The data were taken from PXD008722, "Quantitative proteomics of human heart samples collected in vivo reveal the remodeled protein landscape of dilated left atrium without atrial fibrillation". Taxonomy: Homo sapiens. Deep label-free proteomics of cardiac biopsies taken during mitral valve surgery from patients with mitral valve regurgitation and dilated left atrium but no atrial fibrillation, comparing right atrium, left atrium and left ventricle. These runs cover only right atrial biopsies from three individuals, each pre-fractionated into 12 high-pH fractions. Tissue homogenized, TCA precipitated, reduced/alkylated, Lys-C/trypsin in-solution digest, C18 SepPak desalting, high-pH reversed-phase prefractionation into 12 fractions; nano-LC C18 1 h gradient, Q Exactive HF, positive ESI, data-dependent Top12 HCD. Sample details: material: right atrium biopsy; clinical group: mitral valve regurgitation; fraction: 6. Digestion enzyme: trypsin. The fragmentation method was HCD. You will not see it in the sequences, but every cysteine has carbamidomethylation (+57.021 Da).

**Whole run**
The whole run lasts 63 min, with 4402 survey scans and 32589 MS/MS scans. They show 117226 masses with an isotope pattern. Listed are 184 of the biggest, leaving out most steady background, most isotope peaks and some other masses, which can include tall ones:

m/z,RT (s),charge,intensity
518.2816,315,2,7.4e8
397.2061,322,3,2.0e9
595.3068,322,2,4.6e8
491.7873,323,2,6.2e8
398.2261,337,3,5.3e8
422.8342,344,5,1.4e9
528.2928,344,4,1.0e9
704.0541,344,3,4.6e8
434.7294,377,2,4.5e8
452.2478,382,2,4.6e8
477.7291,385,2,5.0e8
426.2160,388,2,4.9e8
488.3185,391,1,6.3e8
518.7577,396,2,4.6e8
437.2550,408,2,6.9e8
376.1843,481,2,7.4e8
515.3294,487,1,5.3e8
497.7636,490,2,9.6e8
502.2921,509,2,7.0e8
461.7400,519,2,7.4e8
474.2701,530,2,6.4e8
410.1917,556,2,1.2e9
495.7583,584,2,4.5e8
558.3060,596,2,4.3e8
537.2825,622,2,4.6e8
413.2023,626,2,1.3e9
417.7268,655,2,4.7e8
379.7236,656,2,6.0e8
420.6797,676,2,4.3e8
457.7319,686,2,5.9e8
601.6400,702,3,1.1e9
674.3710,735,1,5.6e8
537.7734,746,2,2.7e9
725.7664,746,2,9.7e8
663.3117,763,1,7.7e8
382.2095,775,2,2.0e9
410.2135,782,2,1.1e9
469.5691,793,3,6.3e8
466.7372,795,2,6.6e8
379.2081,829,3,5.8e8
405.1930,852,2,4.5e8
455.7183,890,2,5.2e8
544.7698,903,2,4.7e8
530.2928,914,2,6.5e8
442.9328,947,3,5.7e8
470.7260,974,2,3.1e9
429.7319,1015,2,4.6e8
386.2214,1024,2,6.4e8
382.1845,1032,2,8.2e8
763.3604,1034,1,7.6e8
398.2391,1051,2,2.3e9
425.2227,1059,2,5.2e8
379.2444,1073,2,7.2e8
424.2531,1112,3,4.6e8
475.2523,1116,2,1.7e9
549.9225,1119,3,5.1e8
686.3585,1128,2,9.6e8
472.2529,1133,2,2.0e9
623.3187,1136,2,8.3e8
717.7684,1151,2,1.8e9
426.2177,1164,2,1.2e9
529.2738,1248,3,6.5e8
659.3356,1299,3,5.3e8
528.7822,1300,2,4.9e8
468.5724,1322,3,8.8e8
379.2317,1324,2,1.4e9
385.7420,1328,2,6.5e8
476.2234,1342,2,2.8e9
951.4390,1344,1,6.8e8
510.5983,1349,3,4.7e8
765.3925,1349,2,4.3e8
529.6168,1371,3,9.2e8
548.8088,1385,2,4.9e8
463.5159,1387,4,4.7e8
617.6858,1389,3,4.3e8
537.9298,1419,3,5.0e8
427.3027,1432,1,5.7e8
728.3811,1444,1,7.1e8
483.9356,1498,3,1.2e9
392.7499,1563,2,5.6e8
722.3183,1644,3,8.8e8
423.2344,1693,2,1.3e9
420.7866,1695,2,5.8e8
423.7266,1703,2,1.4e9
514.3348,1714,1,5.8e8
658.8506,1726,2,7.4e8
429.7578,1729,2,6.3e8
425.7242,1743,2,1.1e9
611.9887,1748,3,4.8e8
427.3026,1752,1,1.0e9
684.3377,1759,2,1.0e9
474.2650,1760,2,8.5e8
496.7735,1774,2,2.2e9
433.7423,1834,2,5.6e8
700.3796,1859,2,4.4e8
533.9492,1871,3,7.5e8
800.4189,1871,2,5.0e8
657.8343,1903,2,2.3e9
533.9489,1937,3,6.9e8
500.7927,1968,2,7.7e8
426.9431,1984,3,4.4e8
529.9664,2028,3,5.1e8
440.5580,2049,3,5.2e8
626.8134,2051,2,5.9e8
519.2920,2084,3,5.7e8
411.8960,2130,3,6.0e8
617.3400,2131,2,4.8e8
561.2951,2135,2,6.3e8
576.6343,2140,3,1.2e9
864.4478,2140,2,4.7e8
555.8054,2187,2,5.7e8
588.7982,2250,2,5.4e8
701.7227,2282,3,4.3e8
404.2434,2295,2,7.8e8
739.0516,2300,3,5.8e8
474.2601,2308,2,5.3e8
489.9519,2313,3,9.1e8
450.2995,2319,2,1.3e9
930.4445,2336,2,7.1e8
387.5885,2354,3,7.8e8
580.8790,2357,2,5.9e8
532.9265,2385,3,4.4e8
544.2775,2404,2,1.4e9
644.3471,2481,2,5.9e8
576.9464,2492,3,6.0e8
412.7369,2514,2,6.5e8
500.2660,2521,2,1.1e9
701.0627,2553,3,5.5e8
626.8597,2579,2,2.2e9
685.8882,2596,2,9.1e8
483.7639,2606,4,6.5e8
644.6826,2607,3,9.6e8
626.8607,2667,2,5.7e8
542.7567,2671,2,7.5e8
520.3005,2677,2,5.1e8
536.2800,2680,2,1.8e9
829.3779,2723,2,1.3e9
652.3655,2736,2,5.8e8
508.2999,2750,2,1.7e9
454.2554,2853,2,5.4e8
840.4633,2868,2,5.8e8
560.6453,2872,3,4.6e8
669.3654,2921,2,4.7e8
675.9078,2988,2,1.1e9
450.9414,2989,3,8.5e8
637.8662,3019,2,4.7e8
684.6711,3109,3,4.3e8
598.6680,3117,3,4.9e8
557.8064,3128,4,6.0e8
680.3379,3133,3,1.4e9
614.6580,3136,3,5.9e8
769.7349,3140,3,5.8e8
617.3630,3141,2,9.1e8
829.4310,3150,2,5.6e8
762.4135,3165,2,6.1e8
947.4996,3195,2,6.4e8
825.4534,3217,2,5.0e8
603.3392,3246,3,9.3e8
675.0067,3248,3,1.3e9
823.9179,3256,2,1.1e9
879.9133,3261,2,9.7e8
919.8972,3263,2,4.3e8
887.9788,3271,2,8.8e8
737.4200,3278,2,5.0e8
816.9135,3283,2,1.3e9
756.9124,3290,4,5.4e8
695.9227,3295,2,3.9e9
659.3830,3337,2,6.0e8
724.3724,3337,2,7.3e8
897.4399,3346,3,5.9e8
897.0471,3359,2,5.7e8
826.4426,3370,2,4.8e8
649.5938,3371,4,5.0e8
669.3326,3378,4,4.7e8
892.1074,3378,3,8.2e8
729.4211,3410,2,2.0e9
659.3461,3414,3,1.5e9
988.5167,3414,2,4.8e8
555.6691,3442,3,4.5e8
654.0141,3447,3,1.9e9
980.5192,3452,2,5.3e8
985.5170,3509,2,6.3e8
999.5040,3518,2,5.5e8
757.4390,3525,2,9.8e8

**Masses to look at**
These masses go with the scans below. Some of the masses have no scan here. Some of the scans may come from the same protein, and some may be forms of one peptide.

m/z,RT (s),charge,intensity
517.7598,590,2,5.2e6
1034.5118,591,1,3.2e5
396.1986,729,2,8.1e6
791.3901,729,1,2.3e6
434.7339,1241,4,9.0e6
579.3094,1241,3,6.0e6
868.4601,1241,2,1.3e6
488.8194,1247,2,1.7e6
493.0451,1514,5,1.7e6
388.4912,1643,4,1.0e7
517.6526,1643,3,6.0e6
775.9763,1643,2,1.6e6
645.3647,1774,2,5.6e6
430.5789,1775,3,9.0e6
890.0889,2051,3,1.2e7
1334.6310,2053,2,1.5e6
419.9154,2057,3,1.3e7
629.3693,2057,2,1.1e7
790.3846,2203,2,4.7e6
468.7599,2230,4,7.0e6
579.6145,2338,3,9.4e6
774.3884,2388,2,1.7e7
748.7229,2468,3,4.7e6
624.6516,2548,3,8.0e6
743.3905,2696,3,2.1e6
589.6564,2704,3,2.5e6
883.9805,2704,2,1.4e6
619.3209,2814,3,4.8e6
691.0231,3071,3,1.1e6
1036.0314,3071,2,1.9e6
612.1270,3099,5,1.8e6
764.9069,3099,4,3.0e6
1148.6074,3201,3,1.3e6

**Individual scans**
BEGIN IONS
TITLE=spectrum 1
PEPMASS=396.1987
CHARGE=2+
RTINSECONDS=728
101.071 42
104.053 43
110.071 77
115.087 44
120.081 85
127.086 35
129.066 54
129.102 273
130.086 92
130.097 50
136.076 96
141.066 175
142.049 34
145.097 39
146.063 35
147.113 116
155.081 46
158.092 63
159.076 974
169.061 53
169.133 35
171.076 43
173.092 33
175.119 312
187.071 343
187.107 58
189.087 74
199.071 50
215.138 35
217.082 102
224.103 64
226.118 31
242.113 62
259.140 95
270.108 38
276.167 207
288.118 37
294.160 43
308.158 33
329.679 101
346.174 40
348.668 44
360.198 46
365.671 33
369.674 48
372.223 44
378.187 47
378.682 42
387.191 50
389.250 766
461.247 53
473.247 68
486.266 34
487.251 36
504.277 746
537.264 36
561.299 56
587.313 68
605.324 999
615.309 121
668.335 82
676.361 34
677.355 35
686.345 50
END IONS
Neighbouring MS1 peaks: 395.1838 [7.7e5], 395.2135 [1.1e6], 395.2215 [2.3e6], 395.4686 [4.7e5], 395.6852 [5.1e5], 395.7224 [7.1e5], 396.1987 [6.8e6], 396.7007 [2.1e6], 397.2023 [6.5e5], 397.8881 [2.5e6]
Top hit: DATDLTR
Confidence in the match: 0.99
Peaks accounted for: 145.097 is AT-CO internal; 155.081 is AT-H2O internal; 158.092 is y1-NH3; 159.076 is a2; 169.061 is b2-H2O; 173.092 is AT internal; 175.119 is y1; 187.071 is b2; 189.087 is TD-CO internal; 199.071 is TD-H2O internal; 215.138 is LT internal; 217.082 is TD internal; 259.140 is y2-NH3; 270.108 is b3-H2O; 276.167 is y2; 288.118 is b3; 294.160 is y5-H2O(2+); 329.679 is y6-H2O(2+); 372.223 is y3-NH3; 387.191 is parent-H2O(2+); 389.250 is y3; 486.266 is y4-H2O; 487.251 is y4-NH3; 504.277 is y4; 587.313 is y5-H2O; 605.324 is y5; 676.361 is y6

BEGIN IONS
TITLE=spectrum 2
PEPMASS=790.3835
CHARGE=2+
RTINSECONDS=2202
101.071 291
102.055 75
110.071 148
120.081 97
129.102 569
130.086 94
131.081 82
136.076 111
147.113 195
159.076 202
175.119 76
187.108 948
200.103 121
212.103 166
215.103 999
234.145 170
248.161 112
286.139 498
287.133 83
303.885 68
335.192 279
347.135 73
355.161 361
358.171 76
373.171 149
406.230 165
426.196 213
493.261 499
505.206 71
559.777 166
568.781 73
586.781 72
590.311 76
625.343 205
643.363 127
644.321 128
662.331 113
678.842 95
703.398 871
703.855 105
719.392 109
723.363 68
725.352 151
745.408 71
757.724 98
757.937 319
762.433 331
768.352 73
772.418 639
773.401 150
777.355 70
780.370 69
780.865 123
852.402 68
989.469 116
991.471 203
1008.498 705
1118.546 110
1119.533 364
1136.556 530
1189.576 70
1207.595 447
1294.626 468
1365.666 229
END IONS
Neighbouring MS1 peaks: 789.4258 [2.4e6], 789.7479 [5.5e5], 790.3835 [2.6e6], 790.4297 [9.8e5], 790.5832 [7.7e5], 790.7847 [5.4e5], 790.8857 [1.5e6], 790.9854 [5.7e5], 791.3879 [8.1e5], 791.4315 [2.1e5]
Top hit: DVASAQW[Dioxidation]SPLSATSK
Confidence in the match: 0.90
Peaks accounted for: 101.071 is immonium Q; 129.102 is y1-H2O; 130.086 is y1-NH3; 131.081 is AS-CO internal; 147.113 is y1; 159.076 is AS internal; 187.108 is a2; 200.103 is AQ internal; 215.103 is b2; 234.145 is y2; 286.139 is b3; 287.133 is SAQ internal; 335.192 is y3; 347.135 is QW[Dioxidation] internal; 355.161 is b4-H2O; 358.171 is ASAQ internal; 373.171 is b4; 406.230 is y4; 426.196 is b5-H2O; 493.261 is y5; 505.206 is SAQW[Dioxidation] internal; 559.777 is y10-H2O(2+); 568.781 is y10(2+); 703.398 is y7; 772.418 is y8-H2O; 773.401 is y8-NH3; 991.471 is y9-NH3; 1008.498 is y9; 1118.546 is y10-H2O; 1119.533 is y10-NH3; 1136.556 is y10; 1189.576 is y11-H2O; 1207.595 is y11; 1294.626 is y12; 1365.666 is y13

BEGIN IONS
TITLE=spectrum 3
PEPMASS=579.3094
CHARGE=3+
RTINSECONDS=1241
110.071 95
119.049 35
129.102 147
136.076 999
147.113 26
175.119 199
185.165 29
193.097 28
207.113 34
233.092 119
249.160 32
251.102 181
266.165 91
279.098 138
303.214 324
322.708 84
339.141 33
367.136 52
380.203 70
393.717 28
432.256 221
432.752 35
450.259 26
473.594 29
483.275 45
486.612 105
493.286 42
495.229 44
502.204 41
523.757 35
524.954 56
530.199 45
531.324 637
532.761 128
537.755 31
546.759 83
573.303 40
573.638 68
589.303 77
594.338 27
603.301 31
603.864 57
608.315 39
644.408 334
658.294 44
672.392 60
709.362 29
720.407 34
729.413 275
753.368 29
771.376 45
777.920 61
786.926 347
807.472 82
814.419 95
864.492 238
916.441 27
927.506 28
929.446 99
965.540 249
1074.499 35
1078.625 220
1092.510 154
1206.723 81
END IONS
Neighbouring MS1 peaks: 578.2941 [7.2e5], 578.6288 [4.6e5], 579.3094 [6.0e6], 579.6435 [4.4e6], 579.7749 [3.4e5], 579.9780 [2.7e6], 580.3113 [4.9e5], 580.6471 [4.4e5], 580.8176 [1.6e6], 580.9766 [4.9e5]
Top hit: YDGGHKLTGYIVEKR
Confidence in the match: 0.99
Peaks accounted for: 110.071 is immonium H; 136.076 is immonium Y; 175.119 is y1; 251.102 is a2; 266.165 is y4(2+); 279.098 is b2; 303.214 is y2; 322.708 is y5(2+); 367.136 is DGGH internal; 380.203 is GGHK internal; 432.256 is y3; 432.752 is y7(2+); 483.275 is y8(2+); 486.612 is y13(3+); 502.204 is a5; 524.954 is y14(3+); 530.199 is b5; 531.324 is y4; 537.755 is b10-H2O(2+); 546.759 is b10(2+); 573.303 is parent-H2O(3+); 573.638 is parent-NH3(3+); 603.301 is b11(2+); 603.864 is y10(2+); 644.408 is y5; 658.294 is b6; 672.392 is y11(2+); 720.407 is y13-H2O(2+); 729.413 is y13(2+); 753.368 is b7-H2O; 771.376 is b7; 777.920 is y14-H2O(2+); 786.926 is y14(2+); 807.472 is y6; 864.492 is y7; 929.446 is b9; 965.540 is y8; 1074.499 is b10-H2O; 1078.625 is y9; 1092.510 is b10; 1206.723 is y10

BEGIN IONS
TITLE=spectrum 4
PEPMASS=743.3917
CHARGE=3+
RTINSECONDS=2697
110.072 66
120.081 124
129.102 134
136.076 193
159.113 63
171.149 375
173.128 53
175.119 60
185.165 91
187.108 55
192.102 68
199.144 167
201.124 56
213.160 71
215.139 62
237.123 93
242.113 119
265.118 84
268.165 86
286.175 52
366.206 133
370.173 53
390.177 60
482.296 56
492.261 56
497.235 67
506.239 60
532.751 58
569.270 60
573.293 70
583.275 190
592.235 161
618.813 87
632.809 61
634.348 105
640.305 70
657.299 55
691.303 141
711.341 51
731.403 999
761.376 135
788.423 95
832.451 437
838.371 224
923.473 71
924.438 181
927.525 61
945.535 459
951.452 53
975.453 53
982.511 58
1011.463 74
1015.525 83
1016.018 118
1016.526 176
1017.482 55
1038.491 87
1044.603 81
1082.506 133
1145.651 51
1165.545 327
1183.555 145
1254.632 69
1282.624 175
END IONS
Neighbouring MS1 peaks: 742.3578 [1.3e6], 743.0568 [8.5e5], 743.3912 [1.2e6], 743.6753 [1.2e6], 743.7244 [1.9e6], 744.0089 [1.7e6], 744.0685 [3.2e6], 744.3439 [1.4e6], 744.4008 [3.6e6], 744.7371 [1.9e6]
Top hit: RMVWSTYSATVLTPGTTVTR via the M+1 peak
Confidence in the match: 0.99
Peaks accounted for: 136.076 is immonium Y; 173.128 is TV-CO internal; 175.119 is y1; 185.165 is VL-CO internal; 201.124 is TV internal; 213.160 is VL internal; 215.139 is LT internal; 237.123 is TY-CO internal; 265.118 is TY internal; 366.206 is y7(2+); 497.235 is b8-H2O(2+); 506.239 is b8(2+); 532.751 is b9-H2O(2+); 573.293 is b4; 583.275 is b10-H2O(2+); 632.809 is b11-H2O(2+); 634.348 is y6; 731.403 is y7; 761.376 is b6; 832.451 is y8; 924.438 is b7; 927.525 is y9-H2O; 945.535 is y9; 1011.463 is b8; 1044.603 is y10; 1082.506 is b9; 1145.651 is y11; 1165.545 is b10-H2O; 1183.555 is b10; 1254.632 is a11; 1282.624 is b11

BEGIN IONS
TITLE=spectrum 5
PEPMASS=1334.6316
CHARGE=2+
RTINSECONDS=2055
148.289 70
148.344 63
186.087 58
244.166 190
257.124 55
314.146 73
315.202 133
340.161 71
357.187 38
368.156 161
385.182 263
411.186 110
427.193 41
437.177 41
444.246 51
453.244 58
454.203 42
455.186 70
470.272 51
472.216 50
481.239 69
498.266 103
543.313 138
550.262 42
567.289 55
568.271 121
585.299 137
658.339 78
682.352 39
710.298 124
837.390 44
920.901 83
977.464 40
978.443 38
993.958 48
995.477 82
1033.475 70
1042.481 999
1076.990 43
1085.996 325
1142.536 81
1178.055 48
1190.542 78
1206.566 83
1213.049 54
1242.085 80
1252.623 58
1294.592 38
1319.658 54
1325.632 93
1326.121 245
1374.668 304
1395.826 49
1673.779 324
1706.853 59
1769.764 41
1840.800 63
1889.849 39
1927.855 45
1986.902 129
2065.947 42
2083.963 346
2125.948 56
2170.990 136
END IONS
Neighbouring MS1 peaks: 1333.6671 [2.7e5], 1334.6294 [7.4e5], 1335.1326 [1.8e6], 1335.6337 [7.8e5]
Top hit: NAAGAISPPSEPSDAITCRDDVEAPK
Confidence in the match: 0.99
Peaks accounted for: 186.087 is b2; 244.166 is y2; 257.124 is b3; 314.146 is b4; 315.202 is y3; 357.187 is a5; 368.156 is b5-NH3; 385.182 is b5; 411.186 is PPSE internal; 444.246 is y4; 470.272 is a6; 481.239 is b6-NH3; 498.266 is b6; 543.313 is y5; 567.289 is b7-H2O; 568.271 is b7-NH3; 585.299 is b7; 658.339 is y6; 682.352 is b8; 837.390 is y15(2+); 977.464 is b11-H2O; 978.443 is b11-NH3; 993.958 is y18(2+); 995.477 is b11; 1033.475 is y19-H2O(2+); 1042.481 is y19(2+); 1076.990 is y20-H2O(2+); 1085.996 is y20(2+); 1142.536 is y21(2+); 1178.055 is y22(2+); 1190.542 is y10; 1206.566 is y23(2+); 1213.049 is b24(2+); 1242.085 is y24(2+); 1294.592 is b14; 1325.632 is parent-H2O(2+); 1326.121 is parent-NH3(2+); 1374.668 is y12; 1673.779 is y15; 1889.849 is y17; 1986.902 is y18; 2065.947 is y19-H2O; 2083.963 is y19; 2125.948 is b21; 2170.990 is y20

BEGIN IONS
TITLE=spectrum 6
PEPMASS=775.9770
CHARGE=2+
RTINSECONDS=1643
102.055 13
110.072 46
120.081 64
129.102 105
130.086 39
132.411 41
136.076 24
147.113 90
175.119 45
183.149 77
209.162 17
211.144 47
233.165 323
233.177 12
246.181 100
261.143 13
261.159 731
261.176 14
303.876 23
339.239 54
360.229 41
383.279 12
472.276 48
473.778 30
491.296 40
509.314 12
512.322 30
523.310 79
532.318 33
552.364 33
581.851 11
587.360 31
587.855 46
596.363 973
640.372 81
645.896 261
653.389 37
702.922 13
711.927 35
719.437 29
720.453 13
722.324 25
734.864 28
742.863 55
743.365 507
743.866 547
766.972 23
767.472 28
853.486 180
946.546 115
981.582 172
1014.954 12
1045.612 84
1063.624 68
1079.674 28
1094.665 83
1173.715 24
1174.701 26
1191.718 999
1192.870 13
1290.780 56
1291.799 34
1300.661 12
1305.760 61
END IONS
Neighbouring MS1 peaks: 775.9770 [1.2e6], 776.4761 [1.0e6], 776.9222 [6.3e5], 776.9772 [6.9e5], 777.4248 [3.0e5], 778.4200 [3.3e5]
Top hit: LFVPIKGRPAPEVK
Confidence in the match: 0.99
Peaks accounted for: 102.055 is immonium E; 120.081 is immonium F; 129.102 is y1-H2O; 130.086 is y1-NH3; 147.113 is y1; 183.149 is PI-CO internal; 211.144 is PI internal; 233.165 is a2; 246.181 is y2; 261.159 is b2; 339.239 is PIK internal; 360.229 is b3; 472.276 is y4; 491.296 is y9(2+); 552.364 is PIKGR internal; 587.360 is y11-H2O(2+); 587.855 is y11-NH3(2+); 596.363 is y11(2+); 640.372 is y6; 645.896 is y12(2+); 653.389 is b12(2+); 702.922 is b13(2+); 719.437 is y13(2+); 766.972 is parent-H2O(2+); 767.472 is parent-H2O(2+) iso1; 853.486 is y8; 981.582 is y9; 1079.674 is b10; 1094.665 is y10; 1173.715 is y11-H2O; 1174.701 is y11-NH3; 1191.718 is y11; 1290.780 is y12; 1305.760 is b12

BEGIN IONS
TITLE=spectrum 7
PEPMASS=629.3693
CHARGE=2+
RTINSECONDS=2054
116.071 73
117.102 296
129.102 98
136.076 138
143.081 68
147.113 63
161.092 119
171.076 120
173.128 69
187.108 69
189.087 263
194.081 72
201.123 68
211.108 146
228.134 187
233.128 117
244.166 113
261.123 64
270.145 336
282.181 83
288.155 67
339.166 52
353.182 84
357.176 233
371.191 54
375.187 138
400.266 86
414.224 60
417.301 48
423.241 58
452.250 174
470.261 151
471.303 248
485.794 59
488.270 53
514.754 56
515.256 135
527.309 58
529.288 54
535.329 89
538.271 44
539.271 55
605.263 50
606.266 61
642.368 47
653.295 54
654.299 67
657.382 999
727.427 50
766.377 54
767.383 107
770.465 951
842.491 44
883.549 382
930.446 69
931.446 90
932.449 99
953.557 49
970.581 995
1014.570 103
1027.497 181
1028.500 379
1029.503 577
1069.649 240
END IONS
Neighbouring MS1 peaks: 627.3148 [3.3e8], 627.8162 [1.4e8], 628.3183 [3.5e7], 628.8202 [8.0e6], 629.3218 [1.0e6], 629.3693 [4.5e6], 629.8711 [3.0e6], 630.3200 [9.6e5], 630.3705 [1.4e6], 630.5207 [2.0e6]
Top hit: STVSLIWARPK
Confidence in the match: 0.99
Peaks accounted for: 129.102 is y1-H2O; 147.113 is y1; 161.092 is a2; 171.076 is b2-H2O; 173.128 is TV-CO internal; 187.108 is VS internal; 189.087 is b2; 201.123 is TV internal; 244.166 is y2; 270.145 is b3-H2O; 288.155 is b3; 357.176 is b4-H2O; 375.187 is b4; 400.266 is y3; 414.224 is WAR internal; 470.261 is b5-H2O; 471.303 is y4; 485.794 is y8(2+); 488.270 is b5; 527.309 is IWAR internal; 535.329 is y9(2+); 657.382 is y5; 770.465 is y6; 883.549 is y7; 953.557 is y8-NH3; 970.581 is y8; 1014.570 is b9; 1069.649 is y9

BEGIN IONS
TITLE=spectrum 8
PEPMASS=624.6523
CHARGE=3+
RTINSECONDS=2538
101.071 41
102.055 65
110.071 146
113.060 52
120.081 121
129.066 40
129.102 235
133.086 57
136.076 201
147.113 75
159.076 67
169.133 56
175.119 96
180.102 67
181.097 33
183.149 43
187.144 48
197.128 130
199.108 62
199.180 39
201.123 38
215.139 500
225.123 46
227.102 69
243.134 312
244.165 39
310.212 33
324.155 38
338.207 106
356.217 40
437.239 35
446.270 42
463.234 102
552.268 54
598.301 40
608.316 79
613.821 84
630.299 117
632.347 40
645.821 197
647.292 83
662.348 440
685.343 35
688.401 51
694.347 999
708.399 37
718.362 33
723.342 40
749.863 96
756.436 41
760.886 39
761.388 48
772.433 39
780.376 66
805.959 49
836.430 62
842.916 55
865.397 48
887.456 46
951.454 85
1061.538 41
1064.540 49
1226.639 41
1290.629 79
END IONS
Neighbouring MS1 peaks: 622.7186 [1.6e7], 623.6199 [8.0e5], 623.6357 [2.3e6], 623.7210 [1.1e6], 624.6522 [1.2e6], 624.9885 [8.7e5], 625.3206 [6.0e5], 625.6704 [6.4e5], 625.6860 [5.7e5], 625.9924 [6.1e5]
Top hit: EILEPPEIDLDASM[Oxidation]RK
Confidence in the match: 0.99
Peaks accounted for: 102.055 is a1; 129.102 is y1-H2O; 147.113 is y1; 159.076 is AS internal; 199.108 is EP-CO internal; 215.139 is a2; 225.123 is b2-H2O; 227.102 is EP internal; 243.134 is b2; 324.155 is EPP internal; 338.207 is b3-H2O; 356.217 is b3; 437.239 is LEPP internal; 552.268 is PPEID internal; 608.316 is y5; 613.821 is y11-CH4SO(2+); 645.821 is y11(2+); 662.348 is y12-CH4SO(2+); 685.343 is y12-H2O(2+); 694.347 is y12(2+); 723.342 is y6; 749.863 is y13-H2O(2+); 772.433 is y7-CH4SO; 836.430 is y7; 887.456 is y8-CH4SO; 951.454 is y8; 1064.540 is y9; 1226.639 is y11-CH4SO; 1290.629 is y11

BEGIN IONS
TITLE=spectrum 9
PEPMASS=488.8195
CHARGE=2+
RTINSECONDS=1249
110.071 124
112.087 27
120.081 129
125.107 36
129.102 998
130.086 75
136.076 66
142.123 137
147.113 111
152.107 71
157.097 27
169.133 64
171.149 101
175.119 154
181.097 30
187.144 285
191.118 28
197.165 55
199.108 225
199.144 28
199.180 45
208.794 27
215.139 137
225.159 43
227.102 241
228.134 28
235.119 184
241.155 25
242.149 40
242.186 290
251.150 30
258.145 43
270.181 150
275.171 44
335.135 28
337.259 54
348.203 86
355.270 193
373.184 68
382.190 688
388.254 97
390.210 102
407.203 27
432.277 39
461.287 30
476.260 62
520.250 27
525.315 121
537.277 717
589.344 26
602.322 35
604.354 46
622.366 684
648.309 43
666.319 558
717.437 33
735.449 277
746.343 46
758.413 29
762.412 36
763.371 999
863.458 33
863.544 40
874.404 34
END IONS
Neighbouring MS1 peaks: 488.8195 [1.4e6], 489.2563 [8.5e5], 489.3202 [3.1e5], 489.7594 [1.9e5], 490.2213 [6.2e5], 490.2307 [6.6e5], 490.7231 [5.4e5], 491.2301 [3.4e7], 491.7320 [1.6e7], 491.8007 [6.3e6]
Top hit: LKIPHLQK
Confidence in the match: 0.99
Peaks accounted for: 110.071 is immonium H; 129.102 is y1-H2O; 130.086 is y1-NH3; 147.113 is y1; 225.159 is b2-NH3; 242.186 is b2; 258.145 is y2-NH3; 275.171 is y2; 337.259 is b3-H2O; 348.203 is IPH internal; 355.270 is b3; 388.254 is y3; 432.277 is y7(2+); 461.287 is IPHL internal; 476.260 is PHLQ internal; 525.315 is y4; 622.366 is y5; 735.449 is y6; 863.544 is y7
Likely interfering peptide: LTPEFSQR/2 at m/z 489.26, with 175.119 is y1; 215.139 is b2; 390.210 is y3; 537.277 is y4; 666.319 is y5; 763.371 is y6

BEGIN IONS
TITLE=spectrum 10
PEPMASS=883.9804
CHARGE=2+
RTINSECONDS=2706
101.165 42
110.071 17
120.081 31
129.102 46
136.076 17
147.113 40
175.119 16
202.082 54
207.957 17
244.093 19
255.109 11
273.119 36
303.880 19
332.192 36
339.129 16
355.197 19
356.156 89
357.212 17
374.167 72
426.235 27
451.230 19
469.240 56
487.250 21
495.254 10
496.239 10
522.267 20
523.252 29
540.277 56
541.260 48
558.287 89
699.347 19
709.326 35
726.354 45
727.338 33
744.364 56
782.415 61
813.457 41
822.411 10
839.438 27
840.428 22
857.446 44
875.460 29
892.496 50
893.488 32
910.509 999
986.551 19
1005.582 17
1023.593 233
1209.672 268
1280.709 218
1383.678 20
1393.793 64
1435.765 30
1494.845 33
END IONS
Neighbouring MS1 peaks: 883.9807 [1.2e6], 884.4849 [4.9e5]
Top hit: NSATLAWLPPLRDGGAK
Confidence in the match: 0.99
Peaks accounted for: 129.102 is y1-H2O; 147.113 is y1; 202.082 is b2; 255.109 is b3-H2O; 273.119 is b3; 332.192 is y4; 356.156 is b4-H2O; 357.212 is ATLA internal; 374.167 is b4; 469.240 is b5-H2O; 487.250 is b5; 540.277 is b6-H2O; 541.260 is b6-NH3; 558.287 is b6; 726.354 is b7-H2O; 727.338 is b7-NH3; 744.364 is b7; 813.457 is y8; 839.438 is b8-H2O; 840.428 is b8-NH3; 857.446 is b8; 875.460 is parent-NH3(2+); 892.496 is y9-H2O; 893.488 is y9-NH3; 910.509 is y9; 1005.582 is y10-H2O; 1023.593 is y10; 1209.672 is y11; 1280.709 is y12; 1393.793 is y13; 1435.765 is b13; 1494.845 is y14

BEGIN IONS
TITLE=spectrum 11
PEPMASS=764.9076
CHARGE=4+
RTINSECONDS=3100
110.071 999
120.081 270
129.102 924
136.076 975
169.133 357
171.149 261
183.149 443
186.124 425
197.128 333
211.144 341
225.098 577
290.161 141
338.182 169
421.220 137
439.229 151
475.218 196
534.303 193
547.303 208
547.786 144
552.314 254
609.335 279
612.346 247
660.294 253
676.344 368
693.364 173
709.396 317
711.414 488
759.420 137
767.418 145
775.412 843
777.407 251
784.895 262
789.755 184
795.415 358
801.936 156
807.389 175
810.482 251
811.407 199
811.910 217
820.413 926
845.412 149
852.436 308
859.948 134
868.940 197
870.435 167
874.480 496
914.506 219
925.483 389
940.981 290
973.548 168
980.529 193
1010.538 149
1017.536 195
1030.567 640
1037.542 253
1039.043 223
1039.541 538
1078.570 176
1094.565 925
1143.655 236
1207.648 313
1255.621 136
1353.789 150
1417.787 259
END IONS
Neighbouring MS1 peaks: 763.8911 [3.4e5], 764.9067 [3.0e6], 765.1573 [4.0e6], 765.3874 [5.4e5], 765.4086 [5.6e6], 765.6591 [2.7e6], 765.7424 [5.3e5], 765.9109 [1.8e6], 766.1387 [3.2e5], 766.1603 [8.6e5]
Top hit: HSITLGWGKPVYDGGAPIIGYVVEM[Oxidation]RPK
Confidence in the match: 0.99
Peaks accounted for: 110.071 is immonium H; 129.102 is y1-H2O; 136.076 is immonium Y; 169.133 is PV-CO internal; 183.149 is PI-CO internal; 186.124 is GK internal; 197.128 is PV internal; 211.144 is PI internal; 225.098 is b2; 338.182 is b3; 421.220 is b4-H2O; 439.229 is b4; 475.218 is PVYD internal; 534.303 is b5-H2O; 547.303 is y4; 547.786 is y9(2+); 552.314 is b5; 609.335 is b6; 612.346 is y5-CH4SO; 676.344 is y5; 709.396 is y12(2+); 711.414 is y6-CH4SO; 767.418 is a7; 775.412 is y6; 777.407 is b7-H2O; 784.895 is b15(2+); 795.415 is b7; 801.936 is y15(2+); 810.482 is y7-CH4SO; 811.407 is b16-H2O(2+); 811.910 is b16-H2O(2+) iso1; 820.413 is b16(2+); 852.436 is b8; 868.940 is b17(2+); 874.480 is y7; 925.483 is b18(2+); 940.981 is y17(2+); 973.548 is y8-CH4SO; 980.529 is b9; 1010.538 is b20(2+); 1030.567 is y9-CH4SO; 1037.542 is y8; 1039.043 is y19(2+); 1039.541 is y19(2+) iso1; 1094.565 is y9; 1143.655 is y10-CH4SO; 1207.648 is y10; 1353.789 is y12-CH4SO; 1417.787 is y12

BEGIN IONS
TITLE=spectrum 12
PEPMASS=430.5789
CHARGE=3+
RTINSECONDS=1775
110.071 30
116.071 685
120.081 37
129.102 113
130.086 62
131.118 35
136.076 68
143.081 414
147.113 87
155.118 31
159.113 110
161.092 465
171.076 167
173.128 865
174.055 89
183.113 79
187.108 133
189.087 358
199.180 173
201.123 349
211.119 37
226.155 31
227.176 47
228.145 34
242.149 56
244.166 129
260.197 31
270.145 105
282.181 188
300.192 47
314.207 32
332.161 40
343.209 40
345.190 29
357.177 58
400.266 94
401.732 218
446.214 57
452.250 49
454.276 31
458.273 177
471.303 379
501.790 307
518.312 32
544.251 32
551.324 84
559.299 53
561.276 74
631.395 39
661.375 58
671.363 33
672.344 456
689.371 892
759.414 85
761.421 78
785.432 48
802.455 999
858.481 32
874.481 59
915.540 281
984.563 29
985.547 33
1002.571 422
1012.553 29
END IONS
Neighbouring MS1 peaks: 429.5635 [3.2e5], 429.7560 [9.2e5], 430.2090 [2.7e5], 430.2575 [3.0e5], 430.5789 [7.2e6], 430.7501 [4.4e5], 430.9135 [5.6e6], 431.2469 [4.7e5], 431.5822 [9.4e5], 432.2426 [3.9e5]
Against scan 7, this peptide measures about 31.99 Da heavier. Recurring here: scan 7's b2, y1, y2, y3 and y4. Shifted by that mass, divided by the ion's charge: scan 7's y5 to 689.371, y6 to 802.455, y7 to 915.540, y8 to 1002.571, y8(2+) to 501.790.
Top hit: STVSLIW[Dioxidation]ARPK
Confidence in the match: 0.90
Peaks accounted for: 129.102 is y1-H2O; 130.086 is y1-NH3; 147.113 is y1; 159.113 is VS-CO internal; 161.092 is a2; 171.076 is b2-H2O; 173.128 is TV-CO internal; 183.113 is TV-H2O internal; 187.108 is VS internal; 189.087 is b2; 199.180 is LI-CO internal; 201.123 is TV internal; 226.155 is y2-H2O; 227.176 is LI internal; 228.145 is AR internal; 244.166 is y2; 270.145 is b3-H2O; 282.181 is VSL-H2O internal; 300.192 is VSL internal; 314.207 is SLI internal; 332.161 is IW[Dioxidation] internal; 345.190 is y5(2+); 357.177 is b4-H2O; 400.266 is y3; 401.732 is y6(2+); 446.214 is W[Dioxidation]AR internal; 454.276 is y4-NH3; 458.273 is y7(2+); 471.303 is y4; 501.790 is y8(2+); 551.324 is y9(2+); 559.299 is IW[Dioxidation]AR internal; 672.344 is y5-NH3; 689.371 is y5; 785.432 is y6-NH3; 802.455 is y6; 915.540 is y7; 984.563 is y8-H2O; 985.547 is y8-NH3; 1002.571 is y8

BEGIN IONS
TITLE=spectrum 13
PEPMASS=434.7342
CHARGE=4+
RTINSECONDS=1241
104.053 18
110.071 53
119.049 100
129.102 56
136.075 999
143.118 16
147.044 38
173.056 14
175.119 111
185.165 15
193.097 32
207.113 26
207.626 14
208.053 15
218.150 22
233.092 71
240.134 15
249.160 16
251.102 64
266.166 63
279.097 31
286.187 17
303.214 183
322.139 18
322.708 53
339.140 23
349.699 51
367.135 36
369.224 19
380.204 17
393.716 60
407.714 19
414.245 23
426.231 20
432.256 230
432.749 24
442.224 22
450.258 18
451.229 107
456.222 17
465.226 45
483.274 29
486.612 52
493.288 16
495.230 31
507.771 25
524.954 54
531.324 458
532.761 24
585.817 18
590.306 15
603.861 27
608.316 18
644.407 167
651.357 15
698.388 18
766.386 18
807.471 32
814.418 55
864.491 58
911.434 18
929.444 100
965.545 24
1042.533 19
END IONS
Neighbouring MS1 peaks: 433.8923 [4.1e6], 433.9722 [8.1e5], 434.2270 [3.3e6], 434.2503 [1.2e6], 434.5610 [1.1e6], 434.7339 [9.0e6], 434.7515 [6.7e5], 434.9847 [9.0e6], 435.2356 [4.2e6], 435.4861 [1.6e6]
Same neutral mass as scan 3, in a different charge state and at about the same time. Shared peaks include that scan's y6, y7, y7(2+), y8, y8(2+), y10(2+), y13(3+) and y14(3+).
Top hit: YDGGHKLTGYIVEKR
Confidence in the match: 0.99
Peaks accounted for: 110.071 is immonium H; 136.075 is immonium Y; 173.056 is DG internal; 175.119 is y1; 207.626 is y3-H2O(2+); 251.102 is a2; 266.166 is y4(2+); 279.097 is b2; 286.187 is y2-NH3; 303.214 is y2; 322.139 is TGY internal; 322.708 is y5(2+); 367.135 is DGGH internal; 380.204 is GGHK internal; 414.245 is y3-H2O; 432.256 is y3; 432.749 is y7(2+); 456.222 is b9-H2O(2+); 465.226 is b9(2+); 483.274 is y8(2+); 486.612 is y13(3+); 524.954 is y14(3+); 531.324 is y4; 603.861 is y10(2+); 644.407 is y5; 807.471 is y6; 864.491 is y7; 911.434 is b9-H2O; 929.444 is b9; 965.545 is y8

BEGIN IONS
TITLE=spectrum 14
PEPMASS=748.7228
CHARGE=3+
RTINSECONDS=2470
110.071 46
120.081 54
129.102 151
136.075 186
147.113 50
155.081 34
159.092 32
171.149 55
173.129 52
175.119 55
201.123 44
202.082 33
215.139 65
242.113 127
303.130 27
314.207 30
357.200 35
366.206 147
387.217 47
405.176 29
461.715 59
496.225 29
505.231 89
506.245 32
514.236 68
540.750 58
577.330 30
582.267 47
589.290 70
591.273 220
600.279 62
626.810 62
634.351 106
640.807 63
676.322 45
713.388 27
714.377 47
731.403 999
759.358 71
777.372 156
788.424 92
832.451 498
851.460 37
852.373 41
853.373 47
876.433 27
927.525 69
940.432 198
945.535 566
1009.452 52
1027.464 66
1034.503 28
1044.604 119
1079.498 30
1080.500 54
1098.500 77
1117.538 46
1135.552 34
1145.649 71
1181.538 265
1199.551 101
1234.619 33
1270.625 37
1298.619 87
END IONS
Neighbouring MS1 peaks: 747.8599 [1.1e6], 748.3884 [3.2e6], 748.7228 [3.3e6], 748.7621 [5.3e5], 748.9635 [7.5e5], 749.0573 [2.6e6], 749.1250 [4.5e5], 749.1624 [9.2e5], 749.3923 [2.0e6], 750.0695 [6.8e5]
Top hit: RMVW[Oxidation]STYSATVLTPGTTVTR via the M+1 peak
Confidence in the match: 0.85
Close rivals: RM[Oxidation]VWSTYSATVLTPGTTVTR via the M+1 peak (confidence 0.15)
The peaks do not settle the modification site.
Peaks accounted for, taking the likeliest candidate: 136.075 is immonium Y; 155.081 is PG internal; 159.092 is immonium W; 173.129 is TV-CO internal; 175.119 is y1; 201.123 is TV internal; 215.139 is LT internal; 314.207 is TVL internal; 357.200 is y7-H2O(2+); 366.206 is y7(2+); 387.217 is b3; 461.715 is b7-H2O(2+); 505.231 is b8-H2O(2+); 514.236 is b8(2+); 540.750 is b9-H2O(2+); 577.330 is y5; 589.290 is b4; 591.273 is b10-H2O(2+); 600.279 is b10(2+); 634.351 is y6; 640.807 is b11-H2O(2+); 676.322 is b5; 713.388 is y7-H2O; 714.377 is y7-NH3; 731.403 is y7; 759.358 is b6-H2O; 777.372 is b6; 832.451 is y8; 927.525 is y9-H2O; 940.432 is b7; 945.535 is y9; 1009.452 is b8-H2O; 1027.464 is b8; 1044.604 is y10; 1080.500 is b9-H2O; 1098.500 is b9; 1145.649 is y11; 1181.538 is b10-H2O; 1199.551 is b10; 1270.625 is a11; 1298.619 is b11

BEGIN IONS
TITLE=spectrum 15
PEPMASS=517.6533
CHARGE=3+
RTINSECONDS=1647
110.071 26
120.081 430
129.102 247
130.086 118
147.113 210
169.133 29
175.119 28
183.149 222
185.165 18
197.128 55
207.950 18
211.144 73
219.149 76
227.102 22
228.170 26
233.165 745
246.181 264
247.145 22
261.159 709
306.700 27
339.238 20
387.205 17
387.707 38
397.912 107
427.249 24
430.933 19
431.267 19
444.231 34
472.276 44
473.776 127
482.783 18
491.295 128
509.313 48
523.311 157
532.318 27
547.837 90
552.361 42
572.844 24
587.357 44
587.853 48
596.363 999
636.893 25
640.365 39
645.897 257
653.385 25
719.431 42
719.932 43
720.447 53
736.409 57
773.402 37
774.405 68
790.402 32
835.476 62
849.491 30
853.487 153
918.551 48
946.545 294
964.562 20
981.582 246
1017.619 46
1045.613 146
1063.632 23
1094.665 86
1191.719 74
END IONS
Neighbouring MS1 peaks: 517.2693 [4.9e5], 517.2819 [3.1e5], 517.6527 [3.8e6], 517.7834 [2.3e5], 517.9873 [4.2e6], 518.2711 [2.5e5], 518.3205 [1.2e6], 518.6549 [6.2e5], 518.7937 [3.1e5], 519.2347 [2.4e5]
Same neutral mass as scan 6, in a different charge state and at about the same time. The peaks in common include that scan's y8, y9, y9(2+), y10, y11, y11(2+), y12(2+) and y13(2+).
Top hit: LFVPIKGRPAPEVK
Confidence in the match: 0.99
Peaks accounted for: 120.081 is immonium F; 129.102 is y1-H2O; 130.086 is y1-NH3; 147.113 is y1; 169.133 is VP-CO internal; 183.149 is PI-CO internal; 197.128 is VP internal; 211.144 is PI internal; 219.149 is FV-CO internal; 227.102 is PE internal; 228.170 is y2-H2O; 233.165 is a2; 246.181 is y2; 247.145 is FV internal; 261.159 is b2; 339.238 is PIK internal; 397.912 is y11(3+); 427.249 is y8(2+); 430.933 is y12(3+); 431.267 is y12(3+) iso1; 472.276 is y4; 482.783 is y9-NH3(2+); 491.295 is y9(2+); 547.837 is y10(2+); 552.361 is PIKGR internal; 587.357 is y11-H2O(2+); 587.853 is y11-NH3(2+); 596.363 is y11(2+); 636.893 is y12-H2O(2+); 640.365 is y6; 645.897 is y12(2+); 653.385 is b12(2+); 719.431 is y13(2+); 719.932 is y13(2+) iso1; 835.476 is y8-H2O; 853.487 is y8; 964.562 is y9-NH3; 981.582 is y9; 1094.665 is y10; 1191.719 is y11

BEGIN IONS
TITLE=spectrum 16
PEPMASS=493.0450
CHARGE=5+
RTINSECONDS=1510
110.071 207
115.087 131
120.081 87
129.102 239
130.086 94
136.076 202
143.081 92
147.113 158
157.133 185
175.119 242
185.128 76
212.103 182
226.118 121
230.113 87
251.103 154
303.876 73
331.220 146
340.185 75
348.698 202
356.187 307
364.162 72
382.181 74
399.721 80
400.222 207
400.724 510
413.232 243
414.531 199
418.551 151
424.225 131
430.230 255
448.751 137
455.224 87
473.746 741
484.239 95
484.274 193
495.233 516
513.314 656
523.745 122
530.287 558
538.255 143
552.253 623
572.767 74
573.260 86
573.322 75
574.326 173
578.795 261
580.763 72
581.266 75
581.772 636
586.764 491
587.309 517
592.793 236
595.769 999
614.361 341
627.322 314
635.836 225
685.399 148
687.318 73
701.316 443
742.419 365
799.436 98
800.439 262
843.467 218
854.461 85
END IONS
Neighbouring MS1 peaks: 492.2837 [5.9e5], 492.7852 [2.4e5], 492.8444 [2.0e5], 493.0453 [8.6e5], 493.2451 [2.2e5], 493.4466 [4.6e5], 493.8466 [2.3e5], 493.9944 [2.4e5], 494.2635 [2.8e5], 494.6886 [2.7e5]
Top hit: WRRPDYDGGSPNLSYHVERR via the M+1 peak
Confidence in the match: 0.99
Peaks accounted for: 110.071 is immonium H; 136.076 is immonium Y; 175.119 is y1; 212.103 is PN internal; 251.103 is SY internal; 331.220 is y2; 340.185 is y5-NH3(2+); 348.698 is y5(2+); 356.187 is b5(2+); 424.225 is y10(3+); 430.230 is y6(2+); 473.746 is y7(2+); 495.233 is b7(2+); 523.745 is b8(2+); 530.287 is y8(2+); 552.253 is b9(2+); 578.795 is y9-NH3(2+); 586.764 is b10-H2O(2+); 587.309 is y9(2+); 595.769 is b10(2+); 627.322 is y10-NH3(2+); 635.836 is y10(2+); 701.316 is b12(2+)

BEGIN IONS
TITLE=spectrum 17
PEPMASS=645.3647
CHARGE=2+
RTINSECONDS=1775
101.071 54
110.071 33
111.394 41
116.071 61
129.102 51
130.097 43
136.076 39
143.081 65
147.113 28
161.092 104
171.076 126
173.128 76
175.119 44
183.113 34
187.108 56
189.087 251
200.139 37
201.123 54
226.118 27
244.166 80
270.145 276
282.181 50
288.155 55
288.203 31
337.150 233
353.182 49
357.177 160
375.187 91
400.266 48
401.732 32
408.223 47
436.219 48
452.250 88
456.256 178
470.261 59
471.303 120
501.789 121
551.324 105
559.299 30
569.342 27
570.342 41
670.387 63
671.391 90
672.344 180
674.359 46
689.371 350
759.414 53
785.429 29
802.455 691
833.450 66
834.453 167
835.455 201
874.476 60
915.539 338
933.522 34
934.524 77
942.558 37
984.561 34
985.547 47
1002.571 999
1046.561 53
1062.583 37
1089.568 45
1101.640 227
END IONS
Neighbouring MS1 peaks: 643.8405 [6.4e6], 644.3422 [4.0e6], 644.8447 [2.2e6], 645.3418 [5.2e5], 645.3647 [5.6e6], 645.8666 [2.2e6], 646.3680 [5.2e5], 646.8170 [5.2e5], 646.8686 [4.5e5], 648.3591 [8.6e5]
Same neutral mass as scan 12, at another charge and at about the same time. The peaks in common include scan 12's y4, y5, y6, y6(2+), y7, y8, y8(2+) and y9(2+).
Top hit: STVSLIW[Dioxidation]ARPK
Confidence in the match: 0.90
Peaks accounted for: 129.102 is y1-H2O; 147.113 is y1; 161.092 is a2; 171.076 is b2-H2O; 173.128 is TV-CO internal; 183.113 is TV-H2O internal; 187.108 is VS internal; 189.087 is b2; 201.123 is TV internal; 244.166 is y2; 270.145 is b3-H2O; 288.155 is b3; 357.177 is b4-H2O; 375.187 is b4; 400.266 is y3; 401.732 is y6(2+); 470.261 is b5-H2O; 471.303 is y4; 501.789 is y8(2+); 551.324 is y9(2+); 559.299 is IW[Dioxidation]AR internal; 672.344 is y5-NH3; 689.371 is y5; 785.429 is y6-NH3; 802.455 is y6; 915.539 is y7; 984.561 is y8-H2O; 985.547 is y8-NH3; 1002.571 is y8; 1046.561 is b9; 1101.640 is y9

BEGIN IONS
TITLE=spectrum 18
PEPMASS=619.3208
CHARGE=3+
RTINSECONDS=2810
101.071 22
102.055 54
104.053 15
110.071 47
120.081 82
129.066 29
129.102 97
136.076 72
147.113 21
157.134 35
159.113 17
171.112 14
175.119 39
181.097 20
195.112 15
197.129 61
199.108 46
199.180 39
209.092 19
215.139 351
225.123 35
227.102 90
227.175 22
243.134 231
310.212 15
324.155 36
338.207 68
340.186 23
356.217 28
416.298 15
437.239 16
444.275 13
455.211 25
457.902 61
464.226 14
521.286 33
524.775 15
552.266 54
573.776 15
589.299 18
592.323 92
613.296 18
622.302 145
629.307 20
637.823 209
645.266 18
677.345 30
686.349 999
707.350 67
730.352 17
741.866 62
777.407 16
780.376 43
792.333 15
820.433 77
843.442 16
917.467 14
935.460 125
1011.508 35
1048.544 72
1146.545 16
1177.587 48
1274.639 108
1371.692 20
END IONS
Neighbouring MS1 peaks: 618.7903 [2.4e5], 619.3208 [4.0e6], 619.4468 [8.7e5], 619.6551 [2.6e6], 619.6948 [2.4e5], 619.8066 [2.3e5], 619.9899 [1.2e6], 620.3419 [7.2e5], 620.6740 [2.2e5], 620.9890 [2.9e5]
Against scan 8, the neutral mass is about 15.99 Da lighter. Recurring here: that scan's b2, b3 and y1. Moved by the same mass: that scan's y5 to 592.323, y6 to 707.350, y7 to 820.433, y8 to 935.460, y9 to 1048.544.
Top hit: EILEPPEIDLDASMRK
Confidence in the match: 0.99
Peaks accounted for: 102.055 is a1; 104.053 is immonium M; 129.102 is y1-H2O; 147.113 is y1; 195.112 is PP internal; 199.108 is EP-CO internal; 199.180 is IL-CO internal; 209.092 is EP-H2O internal; 215.139 is a2; 225.123 is b2-H2O; 227.102 is EP internal; 227.175 is IL internal; 243.134 is b2; 324.155 is EPP internal; 338.207 is b3-H2O; 340.186 is LEP internal; 356.217 is b3; 437.239 is LEPP internal; 455.211 is PEID internal; 521.286 is y4; 524.775 is y9(2+); 552.266 is PPEID internal; 589.299 is y10(2+); 592.323 is y5; 629.307 is y11-NH3(2+); 637.823 is y11(2+); 677.345 is y12-H2O(2+); 686.349 is y12(2+); 707.350 is y6; 741.866 is y13-H2O(2+); 820.433 is y7; 935.460 is y8; 1048.544 is y9; 1177.587 is y10; 1274.639 is y11; 1371.692 is y12

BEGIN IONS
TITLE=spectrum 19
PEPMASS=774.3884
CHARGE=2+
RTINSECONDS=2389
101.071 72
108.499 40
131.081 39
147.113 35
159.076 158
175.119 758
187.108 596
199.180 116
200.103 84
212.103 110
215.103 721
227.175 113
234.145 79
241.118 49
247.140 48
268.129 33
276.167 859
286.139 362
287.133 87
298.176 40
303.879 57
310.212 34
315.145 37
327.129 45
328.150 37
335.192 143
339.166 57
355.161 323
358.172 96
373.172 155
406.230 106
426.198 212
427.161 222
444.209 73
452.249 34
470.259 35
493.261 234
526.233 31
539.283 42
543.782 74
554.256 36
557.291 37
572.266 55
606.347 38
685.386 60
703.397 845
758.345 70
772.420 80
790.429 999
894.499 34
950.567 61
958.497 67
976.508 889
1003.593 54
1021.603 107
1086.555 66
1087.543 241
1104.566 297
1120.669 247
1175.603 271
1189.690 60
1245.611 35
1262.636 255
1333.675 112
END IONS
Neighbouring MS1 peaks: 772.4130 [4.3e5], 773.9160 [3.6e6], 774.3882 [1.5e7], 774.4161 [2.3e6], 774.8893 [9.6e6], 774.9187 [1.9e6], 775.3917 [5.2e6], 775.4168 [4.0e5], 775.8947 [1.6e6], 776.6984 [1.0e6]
Against scan 2, the neutral mass is about 31.99 Da lighter. Shared peaks include scan 2's b3, b4, y1, y2, y3, y4, y5 and y7. Shifted by that mass: scan 2's y9 to 976.508, y10 to 1104.566, y11 to 1175.603, y12 to 1262.636, y13 to 1333.675.
Top hit: DVASAQWSPLSATSK
Confidence in the match: 0.99
Peaks accounted for: 101.071 is immonium Q; 131.081 is AS-CO internal; 147.113 is y1; 159.076 is AS internal; 187.108 is a2; 200.103 is AQ internal; 215.103 is b2; 234.145 is y2; 268.129 is b3-H2O; 286.139 is b3; 287.133 is SAQ internal; 298.176 is SPL internal; 315.145 is QW internal; 335.192 is y3; 355.161 is b4-H2O; 358.172 is ASAQ internal; 373.172 is b4; 406.230 is y4; 426.198 is b5-H2O; 444.209 is b5; 470.259 is PLSAT internal; 493.261 is y5; 543.782 is y10-H2O(2+); 554.256 is b6-H2O; 557.291 is PLSATS internal; 572.266 is b6; 606.347 is y6; 685.386 is y7-H2O; 703.397 is y7; 758.345 is b7; 772.420 is y8-H2O; 790.429 is y8; 958.497 is y9-H2O; 976.508 is y9; 1086.555 is y10-H2O; 1087.543 is y10-NH3; 1104.566 is y10; 1175.603 is y11; 1245.611 is y12-NH3; 1262.636 is y12; 1333.675 is y13

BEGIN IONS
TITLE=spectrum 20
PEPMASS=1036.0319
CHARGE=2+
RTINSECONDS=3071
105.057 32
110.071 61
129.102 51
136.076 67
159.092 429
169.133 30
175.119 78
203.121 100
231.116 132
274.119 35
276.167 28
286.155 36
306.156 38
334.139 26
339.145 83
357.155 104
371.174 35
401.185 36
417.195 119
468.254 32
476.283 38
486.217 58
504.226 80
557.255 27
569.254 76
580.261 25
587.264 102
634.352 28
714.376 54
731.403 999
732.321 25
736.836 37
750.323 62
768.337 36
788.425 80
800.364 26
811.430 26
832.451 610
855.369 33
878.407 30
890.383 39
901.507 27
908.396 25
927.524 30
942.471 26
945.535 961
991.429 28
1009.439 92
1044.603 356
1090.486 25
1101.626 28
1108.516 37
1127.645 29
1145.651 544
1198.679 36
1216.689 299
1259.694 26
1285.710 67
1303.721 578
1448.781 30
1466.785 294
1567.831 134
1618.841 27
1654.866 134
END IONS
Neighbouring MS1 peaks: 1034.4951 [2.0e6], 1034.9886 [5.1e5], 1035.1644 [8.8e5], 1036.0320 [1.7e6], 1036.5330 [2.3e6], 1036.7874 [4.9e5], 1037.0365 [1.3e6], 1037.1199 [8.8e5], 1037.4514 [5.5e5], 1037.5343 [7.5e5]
Top hit: MVWSTYSATVLTPGTTVTR
Confidence in the match: 0.99
Peaks accounted for: 136.076 is immonium Y; 159.092 is immonium W; 175.119 is y1; 203.121 is a2; 231.116 is b2; 274.119 is WS internal; 276.167 is y2; 286.155 is VW internal; 417.195 is b3; 476.283 is y4; 486.217 is b4-H2O; 504.226 is b4; 587.264 is b5-H2O; 634.352 is y6; 714.376 is y7-NH3; 731.403 is y7; 750.323 is b6-H2O; 768.337 is b6; 832.451 is y8; 855.369 is b7; 908.396 is b8-H2O; 927.524 is y9-H2O; 945.535 is y9; 1009.439 is b9-H2O; 1044.603 is y10; 1108.516 is b10-H2O; 1127.645 is y11-H2O; 1145.651 is y11; 1198.679 is y12-H2O; 1216.689 is y12; 1285.710 is y13-H2O; 1303.721 is y13; 1448.781 is y14-H2O; 1466.785 is y14; 1567.831 is y15; 1654.866 is y16

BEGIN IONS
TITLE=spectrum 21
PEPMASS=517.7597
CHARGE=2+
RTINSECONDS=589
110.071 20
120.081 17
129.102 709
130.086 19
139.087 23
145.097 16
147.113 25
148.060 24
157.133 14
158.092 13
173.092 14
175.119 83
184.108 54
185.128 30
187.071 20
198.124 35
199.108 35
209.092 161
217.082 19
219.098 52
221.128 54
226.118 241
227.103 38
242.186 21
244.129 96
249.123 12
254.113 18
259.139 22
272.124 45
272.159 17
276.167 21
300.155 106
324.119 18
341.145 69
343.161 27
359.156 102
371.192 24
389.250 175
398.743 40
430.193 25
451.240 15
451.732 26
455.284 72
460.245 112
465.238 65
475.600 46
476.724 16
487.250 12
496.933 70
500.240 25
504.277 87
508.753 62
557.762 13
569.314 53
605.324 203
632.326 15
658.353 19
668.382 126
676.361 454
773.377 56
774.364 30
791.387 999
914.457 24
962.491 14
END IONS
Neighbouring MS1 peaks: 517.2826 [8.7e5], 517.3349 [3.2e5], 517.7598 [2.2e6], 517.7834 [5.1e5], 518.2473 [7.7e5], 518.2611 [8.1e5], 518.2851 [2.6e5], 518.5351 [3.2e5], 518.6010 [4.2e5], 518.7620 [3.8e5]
Relative to scan 1, the neutral mass is about 243.12 Da heavier. The peaks in common include scan 1's y1, y2, y3, y4, y5 and y6. Shifted by that mass: that scan's b2 to 430.193 (b4 here).
Top hit: DKDATDLTR
Confidence in the match: 0.99
Peaks accounted for: 145.097 is AT-CO internal; 158.092 is y1-NH3; 173.092 is AT internal; 175.119 is y1; 187.071 is DA internal; 217.082 is TD internal; 226.118 is b2-H2O; 227.103 is b2-NH3; 244.129 is b2; 259.139 is y2-NH3; 276.167 is y2; 341.145 is b3-H2O; 359.156 is b3; 389.250 is y3; 430.193 is b4; 451.240 is y8-H2O(2+); 451.732 is y8-NH3(2+); 460.245 is y8(2+); 487.250 is y4-NH3; 504.277 is y4; 508.753 is parent-H2O(2+); 605.324 is y5; 658.353 is y6-H2O; 676.361 is y6; 773.377 is y7-H2O; 774.364 is y7-NH3; 791.387 is y7

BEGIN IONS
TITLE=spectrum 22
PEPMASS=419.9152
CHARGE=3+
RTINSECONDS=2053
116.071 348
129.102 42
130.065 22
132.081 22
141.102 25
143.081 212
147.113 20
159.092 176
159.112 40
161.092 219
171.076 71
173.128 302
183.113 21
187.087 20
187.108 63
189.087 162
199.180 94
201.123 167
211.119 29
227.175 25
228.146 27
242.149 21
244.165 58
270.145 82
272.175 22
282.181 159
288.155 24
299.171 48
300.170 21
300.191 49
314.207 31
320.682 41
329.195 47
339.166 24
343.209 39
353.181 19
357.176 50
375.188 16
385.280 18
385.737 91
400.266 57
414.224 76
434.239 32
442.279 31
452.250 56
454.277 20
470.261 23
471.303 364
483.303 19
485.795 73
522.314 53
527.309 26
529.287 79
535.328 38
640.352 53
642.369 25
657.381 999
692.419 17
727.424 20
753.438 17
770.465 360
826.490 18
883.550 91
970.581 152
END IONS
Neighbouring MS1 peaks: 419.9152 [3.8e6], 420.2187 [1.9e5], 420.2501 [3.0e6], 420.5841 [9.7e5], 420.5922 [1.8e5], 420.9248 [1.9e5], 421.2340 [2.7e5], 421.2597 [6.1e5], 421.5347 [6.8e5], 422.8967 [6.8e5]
The same neutral mass as scan 7, in a different charge state and at about the same time. The peaks in common include that scan's y3, y4, y5, y6, y7, y8, y8(2+) and y9(2+).
Top hit: STVSLIWARPK
Confidence in the match: 0.99
Peaks accounted for: 129.102 is y1-H2O; 147.113 is y1; 159.092 is immonium W; 159.112 is VS-CO internal; 161.092 is a2; 171.076 is b2-H2O; 173.128 is TV-CO internal; 183.113 is TV-H2O internal; 187.108 is VS internal; 189.087 is b2; 199.180 is LI-CO internal; 201.123 is TV internal; 227.175 is LI internal; 228.146 is AR internal; 244.165 is y2; 270.145 is b3-H2O; 272.175 is IW-CO internal; 282.181 is VSL-H2O internal; 288.155 is b3; 300.170 is IW internal; 300.191 is VSL internal; 314.207 is SLI internal; 320.682 is y5-NH3(2+); 329.195 is y5(2+); 357.176 is b4-H2O; 375.188 is b4; 385.737 is y6(2+); 400.266 is y3; 414.224 is WAR internal; 442.279 is y7(2+); 454.277 is y4-NH3; 470.261 is b5-H2O; 471.303 is y4; 485.795 is y8(2+); 527.309 is IWAR internal; 535.328 is y9(2+); 640.352 is y5-NH3; 657.381 is y5; 753.438 is y6-NH3; 770.465 is y6; 883.550 is y7; 970.581 is y8

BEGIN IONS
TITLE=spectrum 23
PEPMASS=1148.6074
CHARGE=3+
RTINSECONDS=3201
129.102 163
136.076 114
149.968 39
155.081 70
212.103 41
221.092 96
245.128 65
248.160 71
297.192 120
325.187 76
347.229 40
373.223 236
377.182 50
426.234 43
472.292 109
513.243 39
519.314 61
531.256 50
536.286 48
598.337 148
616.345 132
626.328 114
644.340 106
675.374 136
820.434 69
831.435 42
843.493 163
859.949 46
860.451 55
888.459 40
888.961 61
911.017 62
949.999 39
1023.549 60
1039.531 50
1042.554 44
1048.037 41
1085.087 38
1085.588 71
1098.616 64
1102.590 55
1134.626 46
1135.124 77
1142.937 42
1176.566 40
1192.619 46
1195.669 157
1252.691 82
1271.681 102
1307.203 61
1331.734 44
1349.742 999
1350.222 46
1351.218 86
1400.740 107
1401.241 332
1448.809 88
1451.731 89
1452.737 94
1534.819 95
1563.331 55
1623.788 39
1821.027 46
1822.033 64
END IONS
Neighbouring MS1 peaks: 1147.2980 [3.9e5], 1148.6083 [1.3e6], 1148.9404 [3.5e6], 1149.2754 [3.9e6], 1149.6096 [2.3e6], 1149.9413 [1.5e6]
Top hit: YGVGPGITSACIVANYPFKVPGPPGTPQVTAVTK
Confidence in the match: 0.99
Peaks accounted for: 129.102 is y1-H2O; 136.076 is immonium Y; 155.081 is GP internal; 212.103 is GPG internal; 221.092 is b2; 245.128 is PF internal; 248.160 is y2; 325.187 is PQV internal; 347.229 is y3; 373.223 is PFK internal; 377.182 is b4; 426.234 is TPQV internal; 472.292 is PFKV internal; 513.243 is b6-H2O; 519.314 is y5; 531.256 is b6; 536.286 is YPFK internal; 598.337 is y12(2+); 616.345 is a7; 626.328 is b7-H2O; 644.340 is b7; 675.374 is y14(2+); 843.493 is y8; 911.017 is y18(2+); 1039.531 is b20-NH3(2+); 1048.037 is b20(2+); 1085.087 is y21(2+); 1085.588 is y21(2+) iso1; 1098.616 is y11; 1134.626 is y22(2+); 1135.124 is y22(2+) iso1; 1142.937 is parent-NH3(3+); 1176.566 is b12; 1195.669 is y12; 1252.691 is y13; 1331.734 is y14-H2O; 1349.742 is y14; 1350.222 is y26(2+); 1400.740 is y27(2+); 1401.241 is y27(2+) iso1; 1448.809 is y15; 1623.788 is b16; 1821.027 is y18; 1822.033 is y18 iso1

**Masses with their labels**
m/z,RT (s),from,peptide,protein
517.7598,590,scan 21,DKDATDLTR,TTN
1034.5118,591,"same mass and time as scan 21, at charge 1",DKDATDLTR,TTN
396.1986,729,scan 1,DATDLTR,TTN
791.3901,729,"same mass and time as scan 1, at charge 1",DATDLTR,TTN
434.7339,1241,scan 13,YDGGHKLTGYIVEKR,TTN
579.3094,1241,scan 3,YDGGHKLTGYIVEKR,TTN
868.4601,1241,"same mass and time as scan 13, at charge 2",YDGGHKLTGYIVEKR,TTN
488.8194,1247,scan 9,LKIPHLQK,TTN
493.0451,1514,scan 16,WRRPDYDGGSPNLSYHVERR via the M+1 peak,TTN
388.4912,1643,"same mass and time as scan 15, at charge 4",LFVPIKGRPAPEVK,TTN
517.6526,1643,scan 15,LFVPIKGRPAPEVK,TTN
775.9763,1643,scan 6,LFVPIKGRPAPEVK,TTN
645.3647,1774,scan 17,STVSLIW[Dioxidation]ARPK,TTN
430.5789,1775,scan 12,STVSLIW[Dioxidation]ARPK,TTN
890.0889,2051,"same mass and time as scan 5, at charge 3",NAAGAISPPSEPSDAITCRDDVEAPK,TTN
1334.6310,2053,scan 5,NAAGAISPPSEPSDAITCRDDVEAPK,TTN
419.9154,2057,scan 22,STVSLIWARPK,TTN
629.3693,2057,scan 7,STVSLIWARPK,TTN
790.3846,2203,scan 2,DVASAQW[Dioxidation]SPLSATSK,TTN
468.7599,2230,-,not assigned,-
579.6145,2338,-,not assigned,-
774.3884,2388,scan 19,DVASAQWSPLSATSK,TTN
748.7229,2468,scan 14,RMVW[Oxidation]STYSATVLTPGTTVTR via the M+1 peak (site uncertain),TTN
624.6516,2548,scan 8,EILEPPEIDLDASM[Oxidation]RK,TTN
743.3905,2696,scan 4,RMVWSTYSATVLTPGTTVTR via the M+1 peak,TTN
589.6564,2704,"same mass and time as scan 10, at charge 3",NSATLAWLPPLRDGGAK,TTN
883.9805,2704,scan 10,NSATLAWLPPLRDGGAK,TTN
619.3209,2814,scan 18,EILEPPEIDLDASMRK,TTN
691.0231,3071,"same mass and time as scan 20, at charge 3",MVWSTYSATVLTPGTTVTR,TTN
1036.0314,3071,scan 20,MVWSTYSATVLTPGTTVTR,TTN
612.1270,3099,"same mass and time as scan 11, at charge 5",HSITLGWGKPVYDGGAPIIGYVVEM[Oxidation]RPK,TTN
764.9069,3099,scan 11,HSITLGWGKPVYDGGAPIIGYVVEM[Oxidation]RPK,TTN
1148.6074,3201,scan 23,YGVGPGITSACIVANYPFKVPGPPGTPQVTAVTK,TTN

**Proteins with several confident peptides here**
- Scans 1, 2, 3, 4, 5, 6, 7, 8, 9, 10, 11, 12, 13, 14, 15, 16, 17, 18, 19, 20, 21, 22 and 23: 15 peptides of Titin (TTN, Q8WZ42). These scans cover residues 18277-18291, 18590-18597, 19048-19067, 19165-19173, 19267-19286, 19438-19465, 19526-19541, 19740-19756, 20131-20141, 21226-21240, 22166-22199, 22362-22387 and 22807-22820 of its 34350 residues.